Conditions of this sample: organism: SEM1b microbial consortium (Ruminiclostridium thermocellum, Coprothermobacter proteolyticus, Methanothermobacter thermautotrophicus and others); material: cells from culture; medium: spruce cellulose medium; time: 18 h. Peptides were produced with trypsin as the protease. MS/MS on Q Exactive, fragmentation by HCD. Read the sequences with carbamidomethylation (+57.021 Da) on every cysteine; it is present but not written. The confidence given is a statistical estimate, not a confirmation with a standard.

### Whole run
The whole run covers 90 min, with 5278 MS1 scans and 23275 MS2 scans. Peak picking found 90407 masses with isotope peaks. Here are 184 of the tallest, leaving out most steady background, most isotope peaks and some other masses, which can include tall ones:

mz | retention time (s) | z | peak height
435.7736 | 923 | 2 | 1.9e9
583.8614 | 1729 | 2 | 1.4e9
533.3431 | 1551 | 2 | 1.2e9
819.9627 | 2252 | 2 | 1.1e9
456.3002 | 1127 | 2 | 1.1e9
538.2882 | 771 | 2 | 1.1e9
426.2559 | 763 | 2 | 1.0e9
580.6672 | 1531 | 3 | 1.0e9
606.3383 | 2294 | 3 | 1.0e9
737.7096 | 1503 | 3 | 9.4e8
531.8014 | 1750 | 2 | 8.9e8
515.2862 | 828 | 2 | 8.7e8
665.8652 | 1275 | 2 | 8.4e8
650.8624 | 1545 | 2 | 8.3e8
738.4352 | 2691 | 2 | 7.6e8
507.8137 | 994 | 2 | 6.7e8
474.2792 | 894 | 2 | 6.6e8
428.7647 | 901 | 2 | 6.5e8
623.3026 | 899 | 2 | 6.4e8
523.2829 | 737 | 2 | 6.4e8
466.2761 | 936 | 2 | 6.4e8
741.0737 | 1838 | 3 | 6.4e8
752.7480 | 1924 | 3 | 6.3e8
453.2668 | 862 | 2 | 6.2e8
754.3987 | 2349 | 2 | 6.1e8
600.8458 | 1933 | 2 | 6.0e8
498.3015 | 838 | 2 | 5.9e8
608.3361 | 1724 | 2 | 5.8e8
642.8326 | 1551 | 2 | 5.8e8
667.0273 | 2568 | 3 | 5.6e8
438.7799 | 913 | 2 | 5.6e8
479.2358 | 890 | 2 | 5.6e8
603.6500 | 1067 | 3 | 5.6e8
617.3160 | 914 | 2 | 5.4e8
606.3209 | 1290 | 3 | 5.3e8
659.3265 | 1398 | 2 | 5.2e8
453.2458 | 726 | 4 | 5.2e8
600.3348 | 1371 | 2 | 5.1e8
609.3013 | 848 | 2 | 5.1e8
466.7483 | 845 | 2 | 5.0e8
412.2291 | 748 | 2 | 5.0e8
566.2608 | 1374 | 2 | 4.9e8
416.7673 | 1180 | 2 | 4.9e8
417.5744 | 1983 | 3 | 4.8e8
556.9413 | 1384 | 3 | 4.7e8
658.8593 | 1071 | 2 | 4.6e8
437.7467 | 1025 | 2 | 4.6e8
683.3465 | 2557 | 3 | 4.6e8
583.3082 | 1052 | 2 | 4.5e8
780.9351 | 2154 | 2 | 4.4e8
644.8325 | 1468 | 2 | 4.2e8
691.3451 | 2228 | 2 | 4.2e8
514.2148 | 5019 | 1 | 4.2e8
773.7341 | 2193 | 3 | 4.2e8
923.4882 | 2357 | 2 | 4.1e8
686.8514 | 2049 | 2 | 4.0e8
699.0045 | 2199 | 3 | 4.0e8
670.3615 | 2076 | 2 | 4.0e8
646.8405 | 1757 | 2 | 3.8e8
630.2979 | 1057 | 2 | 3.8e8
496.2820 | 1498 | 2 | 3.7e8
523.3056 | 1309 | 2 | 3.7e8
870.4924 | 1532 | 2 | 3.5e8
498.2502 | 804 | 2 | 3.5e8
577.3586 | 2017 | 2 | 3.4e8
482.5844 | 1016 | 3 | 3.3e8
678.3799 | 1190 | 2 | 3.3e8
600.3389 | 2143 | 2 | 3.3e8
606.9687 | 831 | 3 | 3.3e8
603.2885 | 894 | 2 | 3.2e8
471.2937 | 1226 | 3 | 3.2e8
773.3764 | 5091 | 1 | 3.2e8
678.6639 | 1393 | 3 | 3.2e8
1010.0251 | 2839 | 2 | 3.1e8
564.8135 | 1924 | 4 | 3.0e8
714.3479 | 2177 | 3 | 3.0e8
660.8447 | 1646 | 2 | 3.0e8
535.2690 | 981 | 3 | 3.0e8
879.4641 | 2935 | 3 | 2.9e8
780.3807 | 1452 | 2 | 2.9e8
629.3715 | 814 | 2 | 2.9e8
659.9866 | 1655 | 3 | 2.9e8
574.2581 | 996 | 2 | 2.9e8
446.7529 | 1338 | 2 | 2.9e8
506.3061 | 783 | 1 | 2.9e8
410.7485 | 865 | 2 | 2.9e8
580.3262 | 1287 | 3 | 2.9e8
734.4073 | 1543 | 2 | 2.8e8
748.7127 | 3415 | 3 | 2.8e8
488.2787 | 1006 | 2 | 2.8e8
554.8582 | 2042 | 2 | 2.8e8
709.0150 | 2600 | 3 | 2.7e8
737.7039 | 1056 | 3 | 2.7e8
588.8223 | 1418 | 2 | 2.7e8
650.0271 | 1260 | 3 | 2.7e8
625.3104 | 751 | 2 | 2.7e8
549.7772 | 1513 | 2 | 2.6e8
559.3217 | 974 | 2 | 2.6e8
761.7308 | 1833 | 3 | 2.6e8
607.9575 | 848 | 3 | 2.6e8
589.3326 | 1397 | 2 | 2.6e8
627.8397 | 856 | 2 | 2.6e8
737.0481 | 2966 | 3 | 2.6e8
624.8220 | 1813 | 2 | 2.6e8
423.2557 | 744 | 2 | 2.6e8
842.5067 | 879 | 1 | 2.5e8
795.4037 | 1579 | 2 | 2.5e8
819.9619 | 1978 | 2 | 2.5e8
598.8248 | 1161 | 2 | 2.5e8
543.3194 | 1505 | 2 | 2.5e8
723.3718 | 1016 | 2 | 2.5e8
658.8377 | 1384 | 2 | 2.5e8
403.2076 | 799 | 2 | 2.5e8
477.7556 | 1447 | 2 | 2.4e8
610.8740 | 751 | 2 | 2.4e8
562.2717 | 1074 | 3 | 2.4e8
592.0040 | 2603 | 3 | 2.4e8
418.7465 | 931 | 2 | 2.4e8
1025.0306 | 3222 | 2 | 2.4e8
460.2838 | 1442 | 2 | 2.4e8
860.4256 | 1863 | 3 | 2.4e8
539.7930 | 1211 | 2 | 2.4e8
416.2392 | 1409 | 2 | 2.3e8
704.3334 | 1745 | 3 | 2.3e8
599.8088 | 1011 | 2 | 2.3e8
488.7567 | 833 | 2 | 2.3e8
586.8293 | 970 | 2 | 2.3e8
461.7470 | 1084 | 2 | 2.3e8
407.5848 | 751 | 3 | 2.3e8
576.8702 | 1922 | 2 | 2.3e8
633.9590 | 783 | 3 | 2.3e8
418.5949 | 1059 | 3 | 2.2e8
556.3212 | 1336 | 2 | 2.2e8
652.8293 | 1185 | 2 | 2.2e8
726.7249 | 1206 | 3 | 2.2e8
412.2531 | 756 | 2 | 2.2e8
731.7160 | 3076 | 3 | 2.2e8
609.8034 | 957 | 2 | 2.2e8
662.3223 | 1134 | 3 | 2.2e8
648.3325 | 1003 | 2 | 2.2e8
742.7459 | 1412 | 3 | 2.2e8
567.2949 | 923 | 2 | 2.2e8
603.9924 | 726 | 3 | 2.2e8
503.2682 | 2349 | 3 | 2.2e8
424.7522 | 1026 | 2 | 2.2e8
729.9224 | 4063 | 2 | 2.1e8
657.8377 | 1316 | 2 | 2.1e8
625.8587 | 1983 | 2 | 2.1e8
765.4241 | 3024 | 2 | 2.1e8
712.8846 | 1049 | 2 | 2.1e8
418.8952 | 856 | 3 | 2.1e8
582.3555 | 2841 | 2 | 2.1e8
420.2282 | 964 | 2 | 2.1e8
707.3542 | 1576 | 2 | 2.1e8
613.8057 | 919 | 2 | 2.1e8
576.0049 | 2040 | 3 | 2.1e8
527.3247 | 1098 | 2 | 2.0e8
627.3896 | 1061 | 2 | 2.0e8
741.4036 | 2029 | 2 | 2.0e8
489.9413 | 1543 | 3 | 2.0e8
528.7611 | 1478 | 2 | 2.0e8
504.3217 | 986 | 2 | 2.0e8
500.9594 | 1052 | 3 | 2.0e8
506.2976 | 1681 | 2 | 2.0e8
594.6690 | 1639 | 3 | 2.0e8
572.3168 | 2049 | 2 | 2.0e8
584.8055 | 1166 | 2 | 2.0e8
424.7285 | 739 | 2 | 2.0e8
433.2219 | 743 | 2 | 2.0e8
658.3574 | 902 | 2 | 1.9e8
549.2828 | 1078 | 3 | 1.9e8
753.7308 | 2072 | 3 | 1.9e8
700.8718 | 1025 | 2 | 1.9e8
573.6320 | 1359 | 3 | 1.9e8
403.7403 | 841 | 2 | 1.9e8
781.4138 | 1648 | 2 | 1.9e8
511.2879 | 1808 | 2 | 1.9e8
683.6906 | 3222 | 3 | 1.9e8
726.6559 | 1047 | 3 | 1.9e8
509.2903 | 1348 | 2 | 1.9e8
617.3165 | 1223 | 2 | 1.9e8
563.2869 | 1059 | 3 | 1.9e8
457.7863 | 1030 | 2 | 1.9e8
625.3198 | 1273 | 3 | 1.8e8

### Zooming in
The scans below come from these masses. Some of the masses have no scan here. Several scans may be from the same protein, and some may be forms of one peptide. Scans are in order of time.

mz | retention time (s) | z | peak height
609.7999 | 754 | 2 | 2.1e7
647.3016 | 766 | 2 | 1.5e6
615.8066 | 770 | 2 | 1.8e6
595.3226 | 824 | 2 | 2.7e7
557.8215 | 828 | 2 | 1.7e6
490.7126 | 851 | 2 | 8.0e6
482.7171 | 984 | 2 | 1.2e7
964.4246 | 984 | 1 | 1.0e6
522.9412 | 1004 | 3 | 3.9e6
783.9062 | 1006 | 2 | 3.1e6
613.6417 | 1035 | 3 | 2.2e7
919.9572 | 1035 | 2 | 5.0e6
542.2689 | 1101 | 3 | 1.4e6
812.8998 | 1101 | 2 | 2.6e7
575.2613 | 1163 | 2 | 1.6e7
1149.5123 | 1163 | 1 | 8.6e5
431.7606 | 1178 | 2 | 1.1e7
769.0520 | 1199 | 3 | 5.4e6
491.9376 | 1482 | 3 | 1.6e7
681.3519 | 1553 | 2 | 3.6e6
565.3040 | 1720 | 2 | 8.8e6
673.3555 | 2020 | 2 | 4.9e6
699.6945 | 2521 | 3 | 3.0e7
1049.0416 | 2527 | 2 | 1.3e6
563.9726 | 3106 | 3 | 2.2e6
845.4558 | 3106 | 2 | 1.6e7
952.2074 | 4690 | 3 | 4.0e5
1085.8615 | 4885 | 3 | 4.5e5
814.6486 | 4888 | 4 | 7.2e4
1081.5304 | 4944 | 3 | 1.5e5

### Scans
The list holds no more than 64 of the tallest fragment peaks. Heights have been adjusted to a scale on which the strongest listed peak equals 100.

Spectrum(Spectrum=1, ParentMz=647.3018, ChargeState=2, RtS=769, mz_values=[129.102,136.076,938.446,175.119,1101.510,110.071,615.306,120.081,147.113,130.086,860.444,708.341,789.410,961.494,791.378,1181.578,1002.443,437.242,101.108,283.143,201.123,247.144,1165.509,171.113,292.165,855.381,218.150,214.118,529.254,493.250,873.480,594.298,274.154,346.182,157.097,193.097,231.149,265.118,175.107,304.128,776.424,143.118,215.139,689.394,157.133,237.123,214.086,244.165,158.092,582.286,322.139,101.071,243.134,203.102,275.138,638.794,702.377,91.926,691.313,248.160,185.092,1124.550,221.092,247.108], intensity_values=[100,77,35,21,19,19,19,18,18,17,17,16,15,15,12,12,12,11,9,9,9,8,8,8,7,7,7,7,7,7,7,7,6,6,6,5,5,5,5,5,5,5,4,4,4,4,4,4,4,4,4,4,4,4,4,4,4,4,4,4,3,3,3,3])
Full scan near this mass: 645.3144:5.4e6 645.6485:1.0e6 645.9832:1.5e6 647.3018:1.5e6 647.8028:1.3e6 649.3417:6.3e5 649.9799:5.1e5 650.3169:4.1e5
Top hit: KYFM(ox)NTFGNR
How sure: 0.90
Assigned peaks: 175.119 y1 | 346.182 y3 | 493.250 y4 | 594.298 y5 | 708.341 y6 | 855.381 y7 | 1002.443 y8 | 1165.509 y9 | 292.165 b2 | 158.092 y1-NH3 | 691.313 y6-NH3 | 791.378 y7-CH4SO | 938.446 y8-CH4SO | 1101.510 y9-CH4SO | 274.154 b2-H2O | 275.138 b2-NH3 | 101.108 a1 | 615.306 p-CH4SO^2 | 638.794 p-NH3^2 | 120.081 immonium F | 136.076 immonium Y
Another precursor seems to contribute: IGYTASNEQIAK, 2+, precursor 647.83. Ions: 147.113 y1 | 171.113 b2 | 218.150 y2 | 702.377 y6 | 789.410 y7 | 860.444 y8 | 961.494 y9 | 1124.550 y10 | 1181.578 y11

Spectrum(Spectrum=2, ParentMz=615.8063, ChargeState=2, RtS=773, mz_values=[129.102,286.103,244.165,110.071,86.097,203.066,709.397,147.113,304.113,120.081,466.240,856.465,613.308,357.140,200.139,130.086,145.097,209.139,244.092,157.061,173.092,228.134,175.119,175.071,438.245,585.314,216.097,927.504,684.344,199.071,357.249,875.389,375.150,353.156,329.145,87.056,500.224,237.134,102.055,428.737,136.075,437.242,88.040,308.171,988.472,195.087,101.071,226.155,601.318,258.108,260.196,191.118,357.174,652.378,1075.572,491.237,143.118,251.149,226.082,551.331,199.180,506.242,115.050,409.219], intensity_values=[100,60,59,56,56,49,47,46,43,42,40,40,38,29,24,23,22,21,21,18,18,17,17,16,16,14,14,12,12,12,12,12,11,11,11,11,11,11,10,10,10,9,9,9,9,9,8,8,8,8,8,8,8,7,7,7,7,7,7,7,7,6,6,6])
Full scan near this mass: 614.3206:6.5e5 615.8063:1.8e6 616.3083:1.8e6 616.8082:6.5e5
Top hit: SDTAFGTGHLPK
How sure: 0.99
Assigned peaks: 147.113 y1 | 244.165 y2 | 357.249 y3 | 551.331 y5 | 652.378 y6 | 709.397 y7 | 856.465 y8 | 428.737 y8^2 | 927.504 y9 | 203.066 b2 | 304.113 b3 | 375.150 b4 | 129.102 y1-H2O | 130.086 y1-NH3 | 226.155 y2-H2O | 286.103 b3-H2O | 357.140 b4-H2O | 175.071 a2 | 145.097 int TA-CO | 173.092 int TA | 195.087 int GH | 216.097 int GTG | 251.149 int HL | 308.171 int GHL | 353.156 int GTGH | 409.219 int TGHL | 86.097 immonium L/I | 88.040 immonium D | 110.071 immonium H | 120.081 immonium F

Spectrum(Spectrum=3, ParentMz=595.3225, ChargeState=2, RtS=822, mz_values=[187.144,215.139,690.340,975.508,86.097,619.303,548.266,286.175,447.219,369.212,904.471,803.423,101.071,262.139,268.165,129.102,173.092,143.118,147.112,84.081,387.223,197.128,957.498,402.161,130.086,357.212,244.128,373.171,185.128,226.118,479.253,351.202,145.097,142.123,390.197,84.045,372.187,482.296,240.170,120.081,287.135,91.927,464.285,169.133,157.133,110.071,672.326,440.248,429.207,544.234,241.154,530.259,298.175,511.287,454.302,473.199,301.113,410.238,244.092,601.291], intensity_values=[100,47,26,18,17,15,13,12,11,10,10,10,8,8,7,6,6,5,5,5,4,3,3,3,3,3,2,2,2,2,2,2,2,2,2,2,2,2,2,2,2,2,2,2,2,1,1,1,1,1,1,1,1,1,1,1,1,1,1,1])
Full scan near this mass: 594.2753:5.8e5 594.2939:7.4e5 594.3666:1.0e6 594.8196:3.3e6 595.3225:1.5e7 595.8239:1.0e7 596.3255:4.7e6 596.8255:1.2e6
Top hit: TLATIAATGQDK
How sure: 0.99
Assigned peaks: 147.112 y1 | 262.139 y2 | 390.197 y3 | 447.219 y4 | 548.266 y5 | 619.303 y6 | 690.340 y7 | 803.423 y8 | 904.471 y9 | 975.508 y10 | 215.139 b2 | 286.175 b3 | 387.223 b4 | 129.102 y1-H2O | 130.086 y1-NH3 | 244.128 y2-H2O | 372.187 y3-H2O | 373.171 y3-NH3 | 429.207 y4-H2O | 530.259 y5-H2O | 601.291 y6-H2O | 672.326 y7-H2O | 957.498 y10-H2O | 479.253 y10-H2O^2 | 197.128 b2-H2O | 268.165 b3-H2O | 369.212 b4-H2O | 482.296 b5-H2O | 187.144 a2 | 145.097 int AT-CO | 157.133 int LA-CO | 173.092 int AT | 185.128 int LA | 244.092 int QD | 287.135 int TGQ | 301.113 int GQD | 357.212 int ATIA | 402.161 int TGQD | 84.045 immonium Q-NH3 | 84.081 immonium K-NH3 | 86.097 immonium L/I | 101.071 immonium Q

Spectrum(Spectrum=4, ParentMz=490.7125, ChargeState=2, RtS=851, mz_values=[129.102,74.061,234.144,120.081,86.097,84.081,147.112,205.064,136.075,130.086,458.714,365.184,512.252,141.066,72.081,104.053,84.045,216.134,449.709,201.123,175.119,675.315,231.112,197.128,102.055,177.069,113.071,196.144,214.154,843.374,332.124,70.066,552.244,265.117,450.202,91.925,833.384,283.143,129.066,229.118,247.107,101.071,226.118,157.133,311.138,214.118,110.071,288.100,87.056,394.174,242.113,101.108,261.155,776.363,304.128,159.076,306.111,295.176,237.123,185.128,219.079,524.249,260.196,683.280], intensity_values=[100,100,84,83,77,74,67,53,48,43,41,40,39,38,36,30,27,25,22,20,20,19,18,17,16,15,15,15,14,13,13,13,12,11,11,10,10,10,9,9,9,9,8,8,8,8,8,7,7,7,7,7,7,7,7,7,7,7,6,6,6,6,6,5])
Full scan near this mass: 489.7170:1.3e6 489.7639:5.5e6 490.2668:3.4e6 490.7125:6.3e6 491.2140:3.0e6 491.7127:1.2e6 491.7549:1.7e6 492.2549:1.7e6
Top hit: M(ox)GTYFMSK
How sure: 0.99
Assigned peaks: 147.112 y1 | 234.144 y2 | 365.184 y3 | 512.252 y4 | 675.315 y5 | 776.363 y6 | 833.384 y7 | 205.064 b2 | 306.111 b3 | 129.102 y1-H2O | 130.086 y1-NH3 | 216.134 y2-H2O | 141.066 b2-CH4SO | 242.113 b3-CH4SO | 288.100 b3-H2O | 552.244 b5-CH4SO | 683.280 b6-CH4SO | 177.069 a2 | 458.714 p-CH4SO^2 | 74.061 immonium T | 84.081 immonium K-NH3 | 101.108 immonium K | 104.053 immonium M | 120.081 immonium F | 136.075 immonium Y

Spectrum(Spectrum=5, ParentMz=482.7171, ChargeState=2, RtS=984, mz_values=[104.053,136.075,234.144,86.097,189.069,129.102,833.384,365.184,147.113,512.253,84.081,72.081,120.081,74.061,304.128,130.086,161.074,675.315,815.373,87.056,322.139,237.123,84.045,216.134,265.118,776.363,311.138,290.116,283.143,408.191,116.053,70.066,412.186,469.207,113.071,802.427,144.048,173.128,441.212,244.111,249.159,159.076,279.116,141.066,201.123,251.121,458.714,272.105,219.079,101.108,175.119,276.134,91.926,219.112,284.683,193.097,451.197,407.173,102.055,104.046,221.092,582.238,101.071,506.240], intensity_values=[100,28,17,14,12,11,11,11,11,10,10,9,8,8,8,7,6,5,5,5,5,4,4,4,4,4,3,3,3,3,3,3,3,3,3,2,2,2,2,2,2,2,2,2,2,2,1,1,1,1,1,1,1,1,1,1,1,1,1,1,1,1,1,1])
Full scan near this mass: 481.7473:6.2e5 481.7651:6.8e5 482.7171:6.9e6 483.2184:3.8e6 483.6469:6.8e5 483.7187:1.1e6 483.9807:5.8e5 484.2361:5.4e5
Relative to scan 4, this peptide measures about 15.99 Da lighter. The peaks in common include scan 4's y1, y2, y3, y4, y5, y6 and y7. Shifted by that mass: that scan's b2 to 189.069, b3 to 290.116.
Top hit: MGTYFMSK
How sure: 0.99
Assigned peaks: 147.113 y1 | 234.144 y2 | 365.184 y3 | 512.253 y4 | 675.315 y5 | 776.363 y6 | 833.384 y7 | 189.069 b2 | 290.116 b3 | 129.102 y1-H2O | 130.086 y1-NH3 | 216.134 y2-H2O | 815.373 y7-H2O | 408.191 y7-H2O^2 | 272.105 b3-H2O | 582.238 b5-H2O | 161.074 a2 | 141.066 int GT-H2O | 159.076 int GT | 219.079 int MS | 237.123 int TY-CO | 251.121 int FM-CO | 265.118 int TY | 279.116 int FM | 283.143 int YF-CO | 304.128 int GTY-H2O | 311.138 int YF | 322.139 int GTY | 412.186 int TYF | 469.207 int GTYF | 74.061 immonium T | 84.081 immonium K-NH3 | 101.108 immonium K | 104.053 immonium M | 120.081 immonium F | 136.075 immonium Y

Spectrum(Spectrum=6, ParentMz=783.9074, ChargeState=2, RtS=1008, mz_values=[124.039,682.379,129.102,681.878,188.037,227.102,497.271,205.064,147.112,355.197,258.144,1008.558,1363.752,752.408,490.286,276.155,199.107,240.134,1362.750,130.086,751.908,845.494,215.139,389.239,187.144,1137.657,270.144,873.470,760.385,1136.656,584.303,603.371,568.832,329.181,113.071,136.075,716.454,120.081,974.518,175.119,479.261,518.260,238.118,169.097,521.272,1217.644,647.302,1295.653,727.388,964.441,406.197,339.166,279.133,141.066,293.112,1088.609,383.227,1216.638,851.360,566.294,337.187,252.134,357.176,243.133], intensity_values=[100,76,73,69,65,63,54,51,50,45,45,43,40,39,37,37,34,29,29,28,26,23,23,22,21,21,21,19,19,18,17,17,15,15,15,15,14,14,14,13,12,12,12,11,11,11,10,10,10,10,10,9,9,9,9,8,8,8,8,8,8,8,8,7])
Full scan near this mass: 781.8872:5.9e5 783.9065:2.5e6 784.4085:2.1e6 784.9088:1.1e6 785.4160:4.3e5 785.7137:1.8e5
Top hit: GM(ox)PEKYEIITLEK
How sure: 0.99
Assigned peaks: 147.112 y1 | 276.155 y2 | 389.239 y3 | 490.286 y4 | 603.371 y5 | 716.454 y6 | 845.494 y7 | 1008.558 y8 | 1136.656 y9 | 568.832 y9^2 | 1362.750 y11 | 681.878 y11^2 | 205.064 b2 | 851.360 b7 | 964.441 b8 | 129.102 y1-H2O | 130.086 y1-NH3 | 258.144 y2-H2O | 141.066 b2-CH4SO | 238.118 b3-CH4SO | 751.908 p-CH4SO^2 | 337.187 int PEK-H2O | 355.197 int PEK | 406.197 int YEI | 518.260 int PEKY | 647.302 int PEKYE | 760.385 int PEKYEI | 136.075 immonium Y | 682.379 y11^2+i | 752.408 p-CH4SO^2+i | 1137.657 y9+i | 1363.752 y11+i

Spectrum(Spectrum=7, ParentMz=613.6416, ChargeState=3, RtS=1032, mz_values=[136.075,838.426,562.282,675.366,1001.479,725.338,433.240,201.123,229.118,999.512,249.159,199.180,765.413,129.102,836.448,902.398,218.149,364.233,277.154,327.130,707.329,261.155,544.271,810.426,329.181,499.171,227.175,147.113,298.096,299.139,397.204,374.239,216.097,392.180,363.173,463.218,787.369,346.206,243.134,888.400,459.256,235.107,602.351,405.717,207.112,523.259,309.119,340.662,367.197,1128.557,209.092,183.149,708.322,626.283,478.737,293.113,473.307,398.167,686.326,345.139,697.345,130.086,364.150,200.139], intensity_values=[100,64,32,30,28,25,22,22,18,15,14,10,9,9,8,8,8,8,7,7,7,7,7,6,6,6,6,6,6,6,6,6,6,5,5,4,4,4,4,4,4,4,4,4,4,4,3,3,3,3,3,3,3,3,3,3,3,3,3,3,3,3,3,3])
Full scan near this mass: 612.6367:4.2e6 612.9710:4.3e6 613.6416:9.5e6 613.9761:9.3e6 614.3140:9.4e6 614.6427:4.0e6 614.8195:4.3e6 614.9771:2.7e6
Top hit: LIHCSNLYYIESQAK
How sure: 0.99
Assigned peaks: 147.113 y1 | 218.149 y2 | 346.206 y3 | 433.240 y4 | 562.282 y5 | 675.366 y6 | 227.175 b2 | 364.233 b3 | 725.338 b6 | 363.173 b6^2 | 838.426 b7 | 1001.479 b8 | 129.102 y1-H2O | 130.086 y1-NH3 | 200.139 y2-H2O | 201.123 y2-NH3 | 329.181 y3-NH3 | 544.271 y5-H2O | 707.329 b6-H2O | 199.180 a2 | 697.345 a6 | 810.426 a7 | 216.097 int SQ | 243.134 int IE | 249.159 int LY-CO | 277.154 int LY | 298.096 int HC | 327.130 int ESQ-H2O | 345.139 int ESQ | 499.171 int HCSN | 136.075 immonium Y

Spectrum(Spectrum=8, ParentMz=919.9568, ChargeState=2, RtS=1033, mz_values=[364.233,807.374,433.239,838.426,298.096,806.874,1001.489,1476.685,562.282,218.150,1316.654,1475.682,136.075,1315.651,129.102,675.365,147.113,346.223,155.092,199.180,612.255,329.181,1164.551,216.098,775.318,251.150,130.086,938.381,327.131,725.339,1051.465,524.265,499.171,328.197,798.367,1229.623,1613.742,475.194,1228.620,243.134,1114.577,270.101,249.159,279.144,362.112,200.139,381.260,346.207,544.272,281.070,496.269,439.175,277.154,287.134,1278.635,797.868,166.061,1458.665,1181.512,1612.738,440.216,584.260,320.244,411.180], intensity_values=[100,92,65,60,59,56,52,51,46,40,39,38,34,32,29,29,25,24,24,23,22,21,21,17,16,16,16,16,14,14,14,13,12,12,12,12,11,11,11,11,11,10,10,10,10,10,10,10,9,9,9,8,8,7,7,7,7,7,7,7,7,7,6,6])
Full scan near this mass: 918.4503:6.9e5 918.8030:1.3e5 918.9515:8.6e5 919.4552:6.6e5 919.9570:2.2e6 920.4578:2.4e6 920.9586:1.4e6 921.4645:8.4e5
The same neutral mass as scan 7, in a different charge state and at about the same time. Shared peaks include scan 7's b7, b8, y1, y2, y3, y4, y5 and y6.
Top hit: LIHCSNLYYIESQAK
How sure: 0.99
Assigned peaks: 147.113 y1 | 218.150 y2 | 346.207 y3 | 433.239 y4 | 562.282 y5 | 675.365 y6 | 1114.577 y9 | 1228.620 y10 | 1315.651 y11 | 1475.682 y12 | 1612.738 y13 | 806.874 y13^2 | 364.233 b3 | 524.265 b4 | 725.339 b6 | 838.426 b7 | 1001.489 b8 | 1164.551 b9 | 129.102 y1-H2O | 130.086 y1-NH3 | 200.139 y2-H2O | 328.197 y3-H2O | 329.181 y3-NH3 | 544.272 y5-H2O | 1458.665 y12-NH3 | 797.868 y13-H2O^2 | 798.367 y13-NH3^2 | 346.223 b3-H2O | 1476.685 b12-NH3 | 199.180 a2 | 496.269 a4 | 216.098 int SQ | 243.134 int IE | 249.159 int LY-CO | 251.150 int IH | 270.101 int HC-CO | 277.154 int LY | 287.134 int SQA | 298.096 int HC | 327.131 int YY | 362.112 int CSN | 411.180 int IHC | 440.216 int LYY | 475.194 int CSNL | 499.171 int HCSN | 136.075 immonium Y | 807.374 y13^2+i | 1229.623 y10+i | 1316.654 y11+i | 1613.742 y13+i

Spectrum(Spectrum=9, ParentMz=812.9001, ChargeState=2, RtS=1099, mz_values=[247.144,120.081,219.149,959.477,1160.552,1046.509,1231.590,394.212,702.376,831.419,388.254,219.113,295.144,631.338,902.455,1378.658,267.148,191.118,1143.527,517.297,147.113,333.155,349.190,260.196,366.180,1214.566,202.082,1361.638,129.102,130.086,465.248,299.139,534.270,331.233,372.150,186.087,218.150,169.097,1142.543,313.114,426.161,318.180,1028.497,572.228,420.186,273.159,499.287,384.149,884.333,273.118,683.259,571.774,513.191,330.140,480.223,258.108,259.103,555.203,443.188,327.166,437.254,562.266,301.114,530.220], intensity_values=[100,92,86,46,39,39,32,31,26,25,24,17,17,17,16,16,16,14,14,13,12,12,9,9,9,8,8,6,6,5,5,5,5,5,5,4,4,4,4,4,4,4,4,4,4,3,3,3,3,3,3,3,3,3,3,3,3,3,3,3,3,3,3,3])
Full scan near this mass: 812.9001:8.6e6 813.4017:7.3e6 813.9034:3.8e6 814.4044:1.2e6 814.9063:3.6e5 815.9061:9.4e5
Top hit: VFFANSGAEANEGAIK
How sure: 0.99
Assigned peaks: 147.113 y1 | 260.196 y2 | 331.233 y3 | 388.254 y4 | 517.297 y5 | 631.338 y6 | 702.376 y7 | 831.419 y8 | 902.455 y9 | 959.477 y10 | 1046.509 y11 | 1160.552 y12 | 1231.590 y13 | 1378.658 y14 | 247.144 b2 | 394.212 b3 | 465.248 b4 | 129.102 y1-H2O | 130.086 y1-NH3 | 499.287 y5-H2O | 1028.497 y11-H2O | 1142.543 y12-H2O | 1143.527 y12-NH3 | 571.774 y12-H2O^2 | 1214.566 y13-NH3 | 1361.638 y14-NH3 | 562.266 b5-NH3 | 219.149 a2 | 437.254 a4 | 186.087 int AN | 191.118 int FA-CO | 202.082 int NS | 219.113 int FA | 258.108 int GAE | 259.103 int NSG | 267.148 int FF-CO | 273.118 int ANS | 295.144 int FF | 301.114 int NEG | 330.140 int ANSG | 333.155 int FAN | 366.180 int FFA | 372.150 int ANEG | 420.186 int FANS | 480.223 int FFAN | 120.081 immonium F

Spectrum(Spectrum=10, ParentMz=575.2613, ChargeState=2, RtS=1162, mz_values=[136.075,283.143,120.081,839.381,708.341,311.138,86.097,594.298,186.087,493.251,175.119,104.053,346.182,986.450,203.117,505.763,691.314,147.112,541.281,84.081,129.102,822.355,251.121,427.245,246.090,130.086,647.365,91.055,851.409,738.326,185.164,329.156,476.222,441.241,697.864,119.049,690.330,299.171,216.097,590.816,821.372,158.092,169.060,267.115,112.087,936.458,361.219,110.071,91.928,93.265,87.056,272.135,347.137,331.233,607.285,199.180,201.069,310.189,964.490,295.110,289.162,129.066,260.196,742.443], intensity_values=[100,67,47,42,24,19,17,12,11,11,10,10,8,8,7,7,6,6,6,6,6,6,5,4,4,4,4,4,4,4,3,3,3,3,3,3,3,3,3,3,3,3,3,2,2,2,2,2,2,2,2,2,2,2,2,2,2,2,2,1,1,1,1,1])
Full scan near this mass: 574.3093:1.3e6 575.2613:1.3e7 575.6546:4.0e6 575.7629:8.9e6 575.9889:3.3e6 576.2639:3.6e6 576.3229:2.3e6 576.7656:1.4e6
Against scan 1, this peptide measures about 144.08 Da lighter. The peaks in common include that scan's y1, y3, y4, y5 and y6.
Top hit: YFMNTFGNR
How sure: 0.99
Assigned peaks: 175.119 y1 | 289.162 y2 | 346.182 y3 | 493.251 y4 | 594.298 y5 | 708.341 y6 | 839.381 y7 | 986.450 y8 | 311.138 b2 | 158.092 y1-NH3 | 272.135 y2-NH3 | 329.156 y3-NH3 | 476.222 y4-NH3 | 690.330 y6-H2O | 691.314 y6-NH3 | 821.372 y7-H2O | 822.355 y7-NH3 | 283.143 a2 | 216.097 int NT | 246.090 int MN | 347.137 int MNT | 87.056 immonium N | 104.053 immonium M | 112.087 immonium R-NH3 | 120.081 immonium F | 136.075 immonium Y

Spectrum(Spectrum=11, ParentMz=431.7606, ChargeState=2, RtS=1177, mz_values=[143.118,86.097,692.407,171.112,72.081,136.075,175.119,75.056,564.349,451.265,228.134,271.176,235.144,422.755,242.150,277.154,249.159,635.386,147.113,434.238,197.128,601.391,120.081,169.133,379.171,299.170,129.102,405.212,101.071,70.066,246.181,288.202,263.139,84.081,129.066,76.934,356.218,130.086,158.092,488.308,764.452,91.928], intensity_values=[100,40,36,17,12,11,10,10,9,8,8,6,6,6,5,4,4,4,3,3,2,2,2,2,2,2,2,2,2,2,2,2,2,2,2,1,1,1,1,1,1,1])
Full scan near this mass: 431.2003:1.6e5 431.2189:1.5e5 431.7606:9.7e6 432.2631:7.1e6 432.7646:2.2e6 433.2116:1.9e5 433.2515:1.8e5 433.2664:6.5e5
Top hit: no reliable match

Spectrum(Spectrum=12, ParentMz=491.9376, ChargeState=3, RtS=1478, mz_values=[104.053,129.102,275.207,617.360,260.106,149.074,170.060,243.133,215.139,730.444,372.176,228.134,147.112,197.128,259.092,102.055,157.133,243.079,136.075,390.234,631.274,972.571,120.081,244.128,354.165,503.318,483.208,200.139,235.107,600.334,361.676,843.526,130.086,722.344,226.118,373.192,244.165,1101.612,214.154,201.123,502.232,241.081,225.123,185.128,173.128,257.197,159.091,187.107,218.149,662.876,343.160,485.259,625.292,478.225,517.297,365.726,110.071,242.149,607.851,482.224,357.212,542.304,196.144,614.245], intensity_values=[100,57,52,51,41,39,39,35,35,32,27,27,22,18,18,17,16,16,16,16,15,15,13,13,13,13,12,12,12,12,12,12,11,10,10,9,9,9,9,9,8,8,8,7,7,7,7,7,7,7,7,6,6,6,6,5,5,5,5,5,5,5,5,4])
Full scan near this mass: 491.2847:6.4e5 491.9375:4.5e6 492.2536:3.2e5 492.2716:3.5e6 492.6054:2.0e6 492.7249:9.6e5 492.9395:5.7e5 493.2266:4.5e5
Top hit: MQLEEIINLDKK
How sure: 0.99
Assigned peaks: 147.112 y1 | 275.207 y2 | 390.234 y3 | 503.318 y4 | 617.360 y5 | 730.444 y6 | 365.726 y6^2 | 843.526 y7 | 972.571 y8 | 1101.612 y9 | 607.851 y10^2 | 260.106 b2 | 373.192 b3 | 502.232 b4 | 631.274 b5 | 129.102 y1-H2O | 130.086 y1-NH3 | 257.197 y2-H2O | 187.107 y3-NH3^2 | 600.334 y5-NH3 | 357.212 y6-NH3^2 | 542.304 y9-H2O^2 | 662.876 y11-H2O^2 | 243.079 b2-NH3 | 614.245 b5-NH3 | 200.139 int IN-CO | 214.154 int QL-CO | 215.139 int LE-CO | 225.123 int LE-H2O | 228.134 int IN | 241.081 int EE-H2O | 242.149 int QL | 243.133 int LE | 244.128 int DK | 259.092 int EE | 343.160 int NLD | 354.165 int LEE-H2O | 372.176 int LEE | 485.259 int LEEI | 102.055 immonium E | 104.053 immonium M

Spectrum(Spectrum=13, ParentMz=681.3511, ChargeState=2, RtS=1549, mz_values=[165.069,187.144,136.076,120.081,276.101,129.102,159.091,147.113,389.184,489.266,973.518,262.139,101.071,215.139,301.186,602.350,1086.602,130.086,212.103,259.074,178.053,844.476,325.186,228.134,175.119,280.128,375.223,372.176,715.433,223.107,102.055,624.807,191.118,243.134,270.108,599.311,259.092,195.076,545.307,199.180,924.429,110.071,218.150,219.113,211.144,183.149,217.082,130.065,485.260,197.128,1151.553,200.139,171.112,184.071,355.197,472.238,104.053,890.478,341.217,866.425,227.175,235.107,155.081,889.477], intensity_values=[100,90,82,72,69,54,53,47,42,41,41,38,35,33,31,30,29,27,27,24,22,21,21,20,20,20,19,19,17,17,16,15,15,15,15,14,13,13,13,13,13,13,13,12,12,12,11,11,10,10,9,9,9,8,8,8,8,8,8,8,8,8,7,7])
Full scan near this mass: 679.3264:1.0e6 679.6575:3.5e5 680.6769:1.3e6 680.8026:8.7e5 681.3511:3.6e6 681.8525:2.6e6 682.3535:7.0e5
Top hit: M(ox)QLEEIINLDK
How sure: 0.99
Assigned peaks: 147.113 y1 | 262.139 y2 | 375.223 y3 | 489.266 y4 | 602.350 y5 | 715.433 y6 | 844.476 y7 | 973.518 y8 | 1086.602 y9 | 276.101 b2 | 389.184 b3 | 129.102 y1-H2O | 130.086 y1-NH3 | 472.238 y4-NH3 | 212.103 b2-CH4SO | 259.074 b2-NH3 | 325.186 b3-CH4SO | 341.217 int IIN | 372.176 int LEE | 485.260 int LEEI | 101.071 immonium Q | 102.055 immonium E | 104.053 immonium M

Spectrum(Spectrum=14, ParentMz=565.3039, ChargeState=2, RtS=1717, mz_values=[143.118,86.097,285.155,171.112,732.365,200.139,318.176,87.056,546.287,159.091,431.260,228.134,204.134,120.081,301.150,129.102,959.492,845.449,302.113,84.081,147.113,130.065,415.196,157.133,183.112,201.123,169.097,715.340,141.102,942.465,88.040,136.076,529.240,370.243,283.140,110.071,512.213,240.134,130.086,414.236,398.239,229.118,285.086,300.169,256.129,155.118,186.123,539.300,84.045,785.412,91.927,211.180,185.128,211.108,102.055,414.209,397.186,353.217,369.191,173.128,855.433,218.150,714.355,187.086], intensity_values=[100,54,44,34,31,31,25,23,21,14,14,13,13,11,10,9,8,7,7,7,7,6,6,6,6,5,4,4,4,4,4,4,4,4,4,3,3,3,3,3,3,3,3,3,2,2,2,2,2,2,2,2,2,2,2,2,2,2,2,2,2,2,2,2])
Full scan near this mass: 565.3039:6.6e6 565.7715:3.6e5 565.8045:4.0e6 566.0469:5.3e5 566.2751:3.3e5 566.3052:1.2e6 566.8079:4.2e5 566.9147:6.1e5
Top hit: GINLWDINGK
How sure: 0.99
Assigned peaks: 147.113 y1 | 204.134 y2 | 318.176 y3 | 431.260 y4 | 546.287 y5 | 732.365 y6 | 845.449 y7 | 959.492 y8 | 171.112 b2 | 285.155 b3 | 398.239 b4 | 129.102 y1-H2O | 130.086 y1-NH3 | 186.123 y2-H2O | 301.150 y3-NH3 | 414.236 y4-NH3 | 714.355 y6-H2O | 715.340 y6-NH3 | 942.465 y8-NH3 | 143.118 a2 | 370.243 a4 | 200.139 int IN-CO | 201.123 int DI-CO | 228.134 int IN | 229.118 int DI | 300.169 int LW | 302.113 int WD | 415.196 int LWD | 529.240 int NLWD | 84.081 immonium K-NH3 | 86.097 immonium L/I | 87.056 immonium N | 88.040 immonium D | 159.091 immonium W

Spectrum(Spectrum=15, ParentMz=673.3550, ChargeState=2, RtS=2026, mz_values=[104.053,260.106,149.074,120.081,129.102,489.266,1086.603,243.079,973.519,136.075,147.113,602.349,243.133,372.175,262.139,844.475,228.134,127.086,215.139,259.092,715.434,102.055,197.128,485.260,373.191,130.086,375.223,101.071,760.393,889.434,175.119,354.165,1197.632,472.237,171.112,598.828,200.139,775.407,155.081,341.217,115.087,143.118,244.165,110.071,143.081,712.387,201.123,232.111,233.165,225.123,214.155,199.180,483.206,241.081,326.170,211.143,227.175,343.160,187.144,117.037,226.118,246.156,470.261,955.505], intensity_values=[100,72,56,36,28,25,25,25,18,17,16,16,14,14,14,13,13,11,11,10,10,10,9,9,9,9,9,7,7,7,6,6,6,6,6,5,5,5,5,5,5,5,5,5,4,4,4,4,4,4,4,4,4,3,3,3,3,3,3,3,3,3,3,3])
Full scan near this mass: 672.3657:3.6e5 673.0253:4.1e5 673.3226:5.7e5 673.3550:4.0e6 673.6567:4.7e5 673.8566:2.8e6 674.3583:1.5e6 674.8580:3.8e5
Relative to scan 13, the neutral mass is about 15.99 Da lighter. Recurring here: scan 13's y2, y3, y4, y5, y6, y7, y8 and y9. Shifted by that mass: scan 13's b2 to 260.106, b3 to 373.191.
Top hit: MQLEEIINLDK
How sure: 0.99
Assigned peaks: 147.113 y1 | 262.139 y2 | 375.223 y3 | 489.266 y4 | 602.349 y5 | 715.434 y6 | 844.475 y7 | 973.519 y8 | 1086.603 y9 | 260.106 b2 | 373.191 b3 | 129.102 y1-H2O | 130.086 y1-NH3 | 472.237 y4-NH3 | 955.505 y8-H2O | 1197.632 y10-NH3 | 598.828 y10-H2O^2 | 243.079 b2-NH3 | 232.111 a2 | 199.180 int II-CO | 200.139 int IN-CO | 215.139 int LE-CO | 225.123 int LE-H2O | 227.175 int II | 228.134 int IN | 241.081 int EE-H2O | 243.133 int LE | 259.092 int EE | 341.217 int IIN | 343.160 int NLD | 354.165 int LEE-H2O | 372.175 int LEE | 470.261 int EIIN | 485.260 int LEEI | 101.071 immonium Q | 102.055 immonium E | 104.053 immonium M

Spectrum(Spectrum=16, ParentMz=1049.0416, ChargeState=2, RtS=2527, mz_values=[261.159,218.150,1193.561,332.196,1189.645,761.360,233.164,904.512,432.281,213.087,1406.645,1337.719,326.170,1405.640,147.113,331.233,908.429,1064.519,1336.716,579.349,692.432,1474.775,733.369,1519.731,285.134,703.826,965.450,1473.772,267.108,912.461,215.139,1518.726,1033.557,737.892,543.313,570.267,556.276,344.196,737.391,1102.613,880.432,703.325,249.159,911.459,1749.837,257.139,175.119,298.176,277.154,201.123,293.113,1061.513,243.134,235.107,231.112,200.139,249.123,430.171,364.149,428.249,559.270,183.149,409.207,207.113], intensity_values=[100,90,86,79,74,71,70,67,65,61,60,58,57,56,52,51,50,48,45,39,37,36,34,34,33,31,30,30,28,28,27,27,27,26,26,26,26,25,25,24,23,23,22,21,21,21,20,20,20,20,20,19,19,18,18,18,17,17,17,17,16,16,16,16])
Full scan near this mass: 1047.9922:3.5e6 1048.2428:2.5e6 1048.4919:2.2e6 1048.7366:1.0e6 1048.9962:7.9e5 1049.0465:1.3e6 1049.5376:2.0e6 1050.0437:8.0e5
Top hit: LFAYEHFGVEPDIFTLAK
How sure: 0.99
Assigned peaks: 147.113 y1 | 218.150 y2 | 331.233 y3 | 432.281 y4 | 579.349 y5 | 692.432 y6 | 904.512 y8 | 1033.557 y9 | 1189.645 y11 | 1336.716 y12 | 1473.772 y13 | 737.391 y13^2 | 261.159 b2 | 332.196 b3 | 761.360 b6 | 908.429 b7 | 965.450 b8 | 1064.519 b9 | 1193.561 b10 | 1405.640 b12 | 703.325 b12^2 | 1518.726 b13 | 200.139 y2-H2O | 201.123 y2-NH3 | 233.164 a2 | 733.369 a6 | 880.432 a7 | 207.113 int AY-CO | 213.087 int PD | 215.139 int TL | 231.112 int FT-H2O | 235.107 int AY | 249.123 int FT | 257.139 int HF-CO | 267.108 int EH | 285.134 int HF | 293.113 int YE | 326.170 int VEP | 364.149 int AYE | 430.171 int YEH | 703.826 b12^2+i | 737.892 y13^2+i | 1337.719 y12+i | 1406.645 b12+i | 1474.775 y13+i | 1519.731 b13+i

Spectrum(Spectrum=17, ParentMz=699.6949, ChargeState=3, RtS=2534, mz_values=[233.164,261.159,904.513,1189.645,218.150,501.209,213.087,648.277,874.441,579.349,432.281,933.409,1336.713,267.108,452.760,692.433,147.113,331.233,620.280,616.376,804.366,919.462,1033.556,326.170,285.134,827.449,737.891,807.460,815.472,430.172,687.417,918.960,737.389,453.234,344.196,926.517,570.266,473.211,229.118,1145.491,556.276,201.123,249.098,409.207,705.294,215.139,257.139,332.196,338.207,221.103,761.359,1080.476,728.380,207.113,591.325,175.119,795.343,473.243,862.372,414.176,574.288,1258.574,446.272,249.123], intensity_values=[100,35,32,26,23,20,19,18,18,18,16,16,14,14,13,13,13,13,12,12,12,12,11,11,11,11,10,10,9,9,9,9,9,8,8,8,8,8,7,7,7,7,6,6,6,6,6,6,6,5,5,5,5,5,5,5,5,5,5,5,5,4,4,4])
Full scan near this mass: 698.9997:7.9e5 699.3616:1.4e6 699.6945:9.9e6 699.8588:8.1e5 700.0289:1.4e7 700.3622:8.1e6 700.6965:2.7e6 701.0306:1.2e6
Same neutral mass as scan 16, in a different charge state and at about the same time. Shared peaks include that scan's y4, y5, y6, y8, y9, y11, y12 and y13^2.
Top hit: LFAYEHFGVEPDIFTLAK
How sure: 0.99
Assigned peaks: 147.113 y1 | 218.150 y2 | 331.233 y3 | 432.281 y4 | 579.349 y5 | 692.433 y6 | 807.460 y7 | 904.513 y8 | 452.760 y8^2 | 1033.556 y9 | 1189.645 y11 | 1336.713 y12 | 737.389 y13^2 | 918.960 y16^2 | 261.159 b2 | 332.196 b3 | 761.359 b6 | 201.123 y2-NH3 | 338.207 y6-NH3^2 | 728.380 y13-H2O^2 | 874.441 y15-H2O^2 | 233.164 a2 | 213.087 int PD | 215.139 int TL | 229.118 int VE | 249.098 int EH-H2O | 249.123 int FT | 257.139 int HF-CO | 267.108 int EH | 285.134 int HF | 326.170 int VEP | 414.176 int EHF | 430.172 int YEH | 501.209 int AYEH | 574.288 int PDIFT | 737.891 y13^2+i | 919.462 y16^2+i

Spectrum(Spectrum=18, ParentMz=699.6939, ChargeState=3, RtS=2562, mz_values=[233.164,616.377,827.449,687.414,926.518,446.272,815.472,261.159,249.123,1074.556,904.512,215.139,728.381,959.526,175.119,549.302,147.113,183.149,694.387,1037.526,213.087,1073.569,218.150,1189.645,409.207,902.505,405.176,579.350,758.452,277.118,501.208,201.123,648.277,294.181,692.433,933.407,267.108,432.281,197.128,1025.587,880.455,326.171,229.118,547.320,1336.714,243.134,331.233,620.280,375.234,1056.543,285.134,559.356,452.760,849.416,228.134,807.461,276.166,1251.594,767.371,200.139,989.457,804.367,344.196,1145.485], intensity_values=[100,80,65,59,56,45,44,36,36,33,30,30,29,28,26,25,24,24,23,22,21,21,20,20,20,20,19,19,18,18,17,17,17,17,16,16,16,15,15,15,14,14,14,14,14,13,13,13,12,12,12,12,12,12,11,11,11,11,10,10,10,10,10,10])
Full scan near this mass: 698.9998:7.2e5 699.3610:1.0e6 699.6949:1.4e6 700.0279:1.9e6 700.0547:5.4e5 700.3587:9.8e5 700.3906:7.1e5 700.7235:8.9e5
The same precursor as scan 17 and at about the same time. The peaks in common include scan 17's y4, y5, y6, y7, y8, y8^2, y11 and y12.
Top hit: LFAYEHFGVEPDIFTLAK
How sure: 0.99
Assigned peaks: 147.113 y1 | 218.150 y2 | 331.233 y3 | 432.281 y4 | 579.350 y5 | 692.433 y6 | 807.461 y7 | 904.512 y8 | 452.760 y8^2 | 1189.645 y11 | 1336.714 y12 | 261.159 b2 | 200.139 y2-H2O | 201.123 y2-NH3 | 728.381 y13-H2O^2 | 233.164 a2 | 326.171 int VEP | 501.208 int AYEH

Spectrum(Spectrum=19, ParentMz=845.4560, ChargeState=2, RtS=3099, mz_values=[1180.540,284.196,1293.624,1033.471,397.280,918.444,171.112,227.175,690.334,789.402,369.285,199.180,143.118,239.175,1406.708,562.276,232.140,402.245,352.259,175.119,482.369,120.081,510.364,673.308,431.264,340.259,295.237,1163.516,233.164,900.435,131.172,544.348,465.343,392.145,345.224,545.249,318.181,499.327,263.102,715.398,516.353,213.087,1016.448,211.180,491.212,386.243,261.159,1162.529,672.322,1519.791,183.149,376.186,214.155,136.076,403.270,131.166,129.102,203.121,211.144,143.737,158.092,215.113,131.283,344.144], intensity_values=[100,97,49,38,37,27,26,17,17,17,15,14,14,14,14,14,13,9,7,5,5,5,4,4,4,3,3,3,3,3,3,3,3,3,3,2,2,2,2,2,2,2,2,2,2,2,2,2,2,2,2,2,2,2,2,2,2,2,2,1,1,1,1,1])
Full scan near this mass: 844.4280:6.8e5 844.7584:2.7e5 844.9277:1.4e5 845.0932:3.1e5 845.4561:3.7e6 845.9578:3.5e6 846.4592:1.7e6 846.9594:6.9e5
Top hit: GILLIFDEVQCGLGR
How sure: 0.99
Assigned peaks: 175.119 y1 | 232.140 y2 | 345.224 y3 | 402.245 y4 | 562.276 y5 | 690.334 y6 | 789.402 y7 | 918.444 y8 | 1033.471 y9 | 1180.540 y10 | 1293.624 y11 | 1406.708 y12 | 1519.791 y13 | 171.112 b2 | 284.196 b3 | 397.280 b4 | 510.364 b5 | 158.092 y1-NH3 | 215.113 y2-NH3 | 545.249 y5-NH3 | 673.308 y6-NH3 | 900.435 y8-H2O | 1016.448 y9-NH3 | 1162.529 y10-H2O | 1163.516 y10-NH3 | 143.118 a2 | 369.285 a4 | 482.369 a5 | 199.180 int IL-CO | 227.175 int IL | 233.164 int IF-CO | 261.159 int IF | 263.102 int FD | 340.259 int ILL | 344.144 int DEV | 376.186 int IFD | 392.145 int FDE | 491.212 int FDEV | 120.081 immonium F

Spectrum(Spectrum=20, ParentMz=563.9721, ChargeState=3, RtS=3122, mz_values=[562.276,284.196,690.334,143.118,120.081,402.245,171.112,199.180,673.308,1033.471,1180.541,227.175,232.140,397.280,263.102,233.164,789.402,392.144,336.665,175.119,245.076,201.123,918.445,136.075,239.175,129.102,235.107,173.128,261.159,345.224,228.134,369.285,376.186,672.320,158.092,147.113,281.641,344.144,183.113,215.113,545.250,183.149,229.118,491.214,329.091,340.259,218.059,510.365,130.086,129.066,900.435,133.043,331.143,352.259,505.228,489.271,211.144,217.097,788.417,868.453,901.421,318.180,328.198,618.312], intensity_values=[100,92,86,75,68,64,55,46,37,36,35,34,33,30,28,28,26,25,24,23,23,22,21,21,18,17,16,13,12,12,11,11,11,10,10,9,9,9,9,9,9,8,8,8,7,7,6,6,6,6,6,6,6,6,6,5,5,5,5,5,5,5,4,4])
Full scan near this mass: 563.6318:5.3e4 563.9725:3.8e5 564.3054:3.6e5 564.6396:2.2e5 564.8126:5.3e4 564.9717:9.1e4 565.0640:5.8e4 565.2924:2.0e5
Same neutral mass as scan 19, at another charge and at about the same time. Shared peaks include that scan's y3, y4, y5, y6, y7, y8, y9 and y10.
Top hit: GILLIFDEVQCGLGR
How sure: 0.99
Assigned peaks: 175.119 y1 | 232.140 y2 | 345.224 y3 | 402.245 y4 | 562.276 y5 | 281.641 y5^2 | 690.334 y6 | 789.402 y7 | 918.445 y8 | 1033.471 y9 | 1180.541 y10 | 171.112 b2 | 284.196 b3 | 397.280 b4 | 510.365 b5 | 158.092 y1-NH3 | 215.113 y2-NH3 | 328.198 y3-NH3 | 545.250 y5-NH3 | 673.308 y6-NH3 | 900.435 y8-H2O | 901.421 y8-NH3 | 143.118 a2 | 369.285 a4 | 199.180 int IL-CO | 201.123 int EV-CO | 218.059 int CG | 227.175 int IL | 228.134 int VQ | 229.118 int EV | 233.164 int IF-CO | 235.107 int FD-CO | 245.076 int DE | 261.159 int IF | 263.102 int FD | 331.143 int CGL | 340.259 int ILL | 344.144 int DEV | 376.186 int IFD | 392.144 int FDE | 489.271 int LIFD | 491.214 int FDEV | 505.228 int IFDE | 120.081 immonium F | 133.043 immonium C(cam)

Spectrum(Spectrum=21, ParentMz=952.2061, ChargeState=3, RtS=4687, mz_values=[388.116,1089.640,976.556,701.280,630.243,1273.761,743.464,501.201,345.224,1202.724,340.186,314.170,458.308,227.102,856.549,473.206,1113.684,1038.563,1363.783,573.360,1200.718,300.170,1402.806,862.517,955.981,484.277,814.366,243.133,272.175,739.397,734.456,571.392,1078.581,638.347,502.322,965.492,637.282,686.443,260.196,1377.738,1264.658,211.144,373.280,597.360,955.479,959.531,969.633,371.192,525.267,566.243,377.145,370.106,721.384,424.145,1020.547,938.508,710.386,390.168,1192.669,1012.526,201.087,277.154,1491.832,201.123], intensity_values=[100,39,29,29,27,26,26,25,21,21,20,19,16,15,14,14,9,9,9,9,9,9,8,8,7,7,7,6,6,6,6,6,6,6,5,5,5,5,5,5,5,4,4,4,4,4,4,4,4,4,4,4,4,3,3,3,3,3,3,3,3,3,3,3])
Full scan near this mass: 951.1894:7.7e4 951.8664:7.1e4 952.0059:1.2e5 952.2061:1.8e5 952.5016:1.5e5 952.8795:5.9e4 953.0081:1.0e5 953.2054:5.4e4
Top hit: no reliable match

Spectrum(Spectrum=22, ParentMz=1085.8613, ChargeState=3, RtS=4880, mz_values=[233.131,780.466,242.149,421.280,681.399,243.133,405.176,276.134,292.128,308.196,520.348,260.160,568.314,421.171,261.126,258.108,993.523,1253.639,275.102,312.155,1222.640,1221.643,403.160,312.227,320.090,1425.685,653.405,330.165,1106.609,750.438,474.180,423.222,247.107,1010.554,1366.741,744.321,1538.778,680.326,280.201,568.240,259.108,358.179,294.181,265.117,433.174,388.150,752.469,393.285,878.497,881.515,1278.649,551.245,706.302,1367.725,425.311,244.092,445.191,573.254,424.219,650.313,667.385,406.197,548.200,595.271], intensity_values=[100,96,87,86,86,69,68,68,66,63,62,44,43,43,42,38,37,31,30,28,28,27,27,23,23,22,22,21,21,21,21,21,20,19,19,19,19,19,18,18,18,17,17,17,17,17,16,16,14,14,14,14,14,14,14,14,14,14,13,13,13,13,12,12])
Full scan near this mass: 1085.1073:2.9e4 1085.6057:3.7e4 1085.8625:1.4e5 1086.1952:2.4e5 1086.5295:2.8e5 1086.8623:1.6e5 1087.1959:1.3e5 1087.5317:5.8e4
Top hit: M(ox)LPPLIVTEQDIDGM(ox)IDTLDSVFQEYQI
How sure: 0.90
Assigned peaks: 260.160 y2 | 423.222 y3 | 680.326 y5 | 261.126 b2 | 358.179 b3 | 568.314 b5 | 681.399 b6 | 780.466 b7 | 881.515 b8 | 1010.554 b9 | 1253.639 b11 | 1538.778 b14 | 242.149 y2-H2O | 243.133 y2-NH3 | 406.197 y3-NH3 | 294.181 b3-CH4SO | 233.131 a2 | 653.405 a6 | 752.469 a7 | 308.196 int LPP | 312.155 int VTE-H2O | 320.090 int DGM(ox) | 330.165 int VTE | 403.160 int QEY-H2O | 405.176 int FQE | 421.171 int QEY | 421.280 int LPPL | 433.174 int IDGM(ox) | 445.191 int DTLD | 474.180 int TEQD | 520.348 int PPLIV | 568.240 int FQEY

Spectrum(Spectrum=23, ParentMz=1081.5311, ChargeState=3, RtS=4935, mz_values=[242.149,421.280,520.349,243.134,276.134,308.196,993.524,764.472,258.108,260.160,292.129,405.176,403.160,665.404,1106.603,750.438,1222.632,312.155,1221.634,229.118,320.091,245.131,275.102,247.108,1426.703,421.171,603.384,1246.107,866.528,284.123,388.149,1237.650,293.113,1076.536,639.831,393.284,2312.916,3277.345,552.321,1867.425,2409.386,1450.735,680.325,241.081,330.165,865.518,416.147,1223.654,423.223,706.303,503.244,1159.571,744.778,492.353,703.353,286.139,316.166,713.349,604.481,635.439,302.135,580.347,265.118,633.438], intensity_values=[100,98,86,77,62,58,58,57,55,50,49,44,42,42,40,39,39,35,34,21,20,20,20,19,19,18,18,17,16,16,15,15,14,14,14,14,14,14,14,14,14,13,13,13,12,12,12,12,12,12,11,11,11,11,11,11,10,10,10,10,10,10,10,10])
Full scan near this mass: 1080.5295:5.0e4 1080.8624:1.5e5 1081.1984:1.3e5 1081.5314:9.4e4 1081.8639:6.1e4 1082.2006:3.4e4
Top hit: MLPPLIVTEQDIDGM(ox)IDTLDSVFQEYQI via the M+3 peak
How sure: 0.90
Assigned peaks: 260.160 y2 | 423.223 y3 | 680.325 y5 | 245.131 b2 | 552.321 b5 | 665.404 b6 | 764.472 b7 | 865.518 b8 | 1237.650 b11 | 242.149 y2-H2O | 243.134 y2-NH3 | 866.528 b8+i

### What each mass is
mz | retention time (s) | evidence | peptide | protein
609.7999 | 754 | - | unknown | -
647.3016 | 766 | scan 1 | KYFM(ox)NTFGNR | argD
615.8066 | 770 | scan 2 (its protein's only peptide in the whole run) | SDTAFGTGHLPK | serS (rests on one peptide)
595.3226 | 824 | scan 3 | TLATIAATGQDK | argD
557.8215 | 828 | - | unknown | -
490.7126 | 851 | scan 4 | M(ox)GTYFMSK | argD
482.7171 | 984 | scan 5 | MGTYFMSK | argD
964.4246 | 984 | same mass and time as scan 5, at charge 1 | MGTYFMSK | argD
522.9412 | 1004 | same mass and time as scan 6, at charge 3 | GM(ox)PEKYEIITLEK | argD
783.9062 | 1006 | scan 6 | GM(ox)PEKYEIITLEK | argD
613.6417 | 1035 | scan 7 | LIHCSNLYYIESQAK | argD
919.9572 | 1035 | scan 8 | LIHCSNLYYIESQAK | argD
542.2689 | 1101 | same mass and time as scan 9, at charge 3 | VFFANSGAEANEGAIK | argD
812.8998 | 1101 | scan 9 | VFFANSGAEANEGAIK | argD
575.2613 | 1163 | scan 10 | YFMNTFGNR | argD
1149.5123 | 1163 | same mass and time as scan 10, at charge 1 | YFMNTFGNR | argD
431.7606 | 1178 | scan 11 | unknown | -
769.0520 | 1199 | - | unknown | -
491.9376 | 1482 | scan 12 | MQLEEIINLDKK | argD
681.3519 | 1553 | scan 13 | M(ox)QLEEIINLDK | argD
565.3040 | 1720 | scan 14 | GINLWDINGK | argD
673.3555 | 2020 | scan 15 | MQLEEIINLDK | argD
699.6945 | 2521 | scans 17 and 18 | LFAYEHFGVEPDIFTLAK | argD
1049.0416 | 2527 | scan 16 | LFAYEHFGVEPDIFTLAK | argD
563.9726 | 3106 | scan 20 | GILLIFDEVQCGLGR | argD
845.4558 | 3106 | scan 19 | GILLIFDEVQCGLGR | argD
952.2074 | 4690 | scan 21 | unknown | -
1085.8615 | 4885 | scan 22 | M(ox)LPPLIVTEQDIDGM(ox)IDTLDSVFQEYQI | argD
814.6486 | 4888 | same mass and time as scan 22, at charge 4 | M(ox)LPPLIVTEQDIDGM(ox)IDTLDSVFQEYQI | argD
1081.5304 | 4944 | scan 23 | MLPPLIVTEQDIDGM(ox)IDTLDSVFQEYQI via the M+3 peak | argD

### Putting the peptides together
- Scans 1, 3, 4, 5, 6, 7, 8, 9, 10, 12, 13, 14, 15, 16, 17, 18, 19, 20, 22 and 23: 13 peptides of Acetylornithine aminotransferase (argD, A3DGK8, Acetivibrio thermocellus). These scans cover residues 1-21, 31-40, 72-86, 100-115, 125-137, 143-154, 218-232, 236-253, 312-319 and 373-400 of its 400 residues.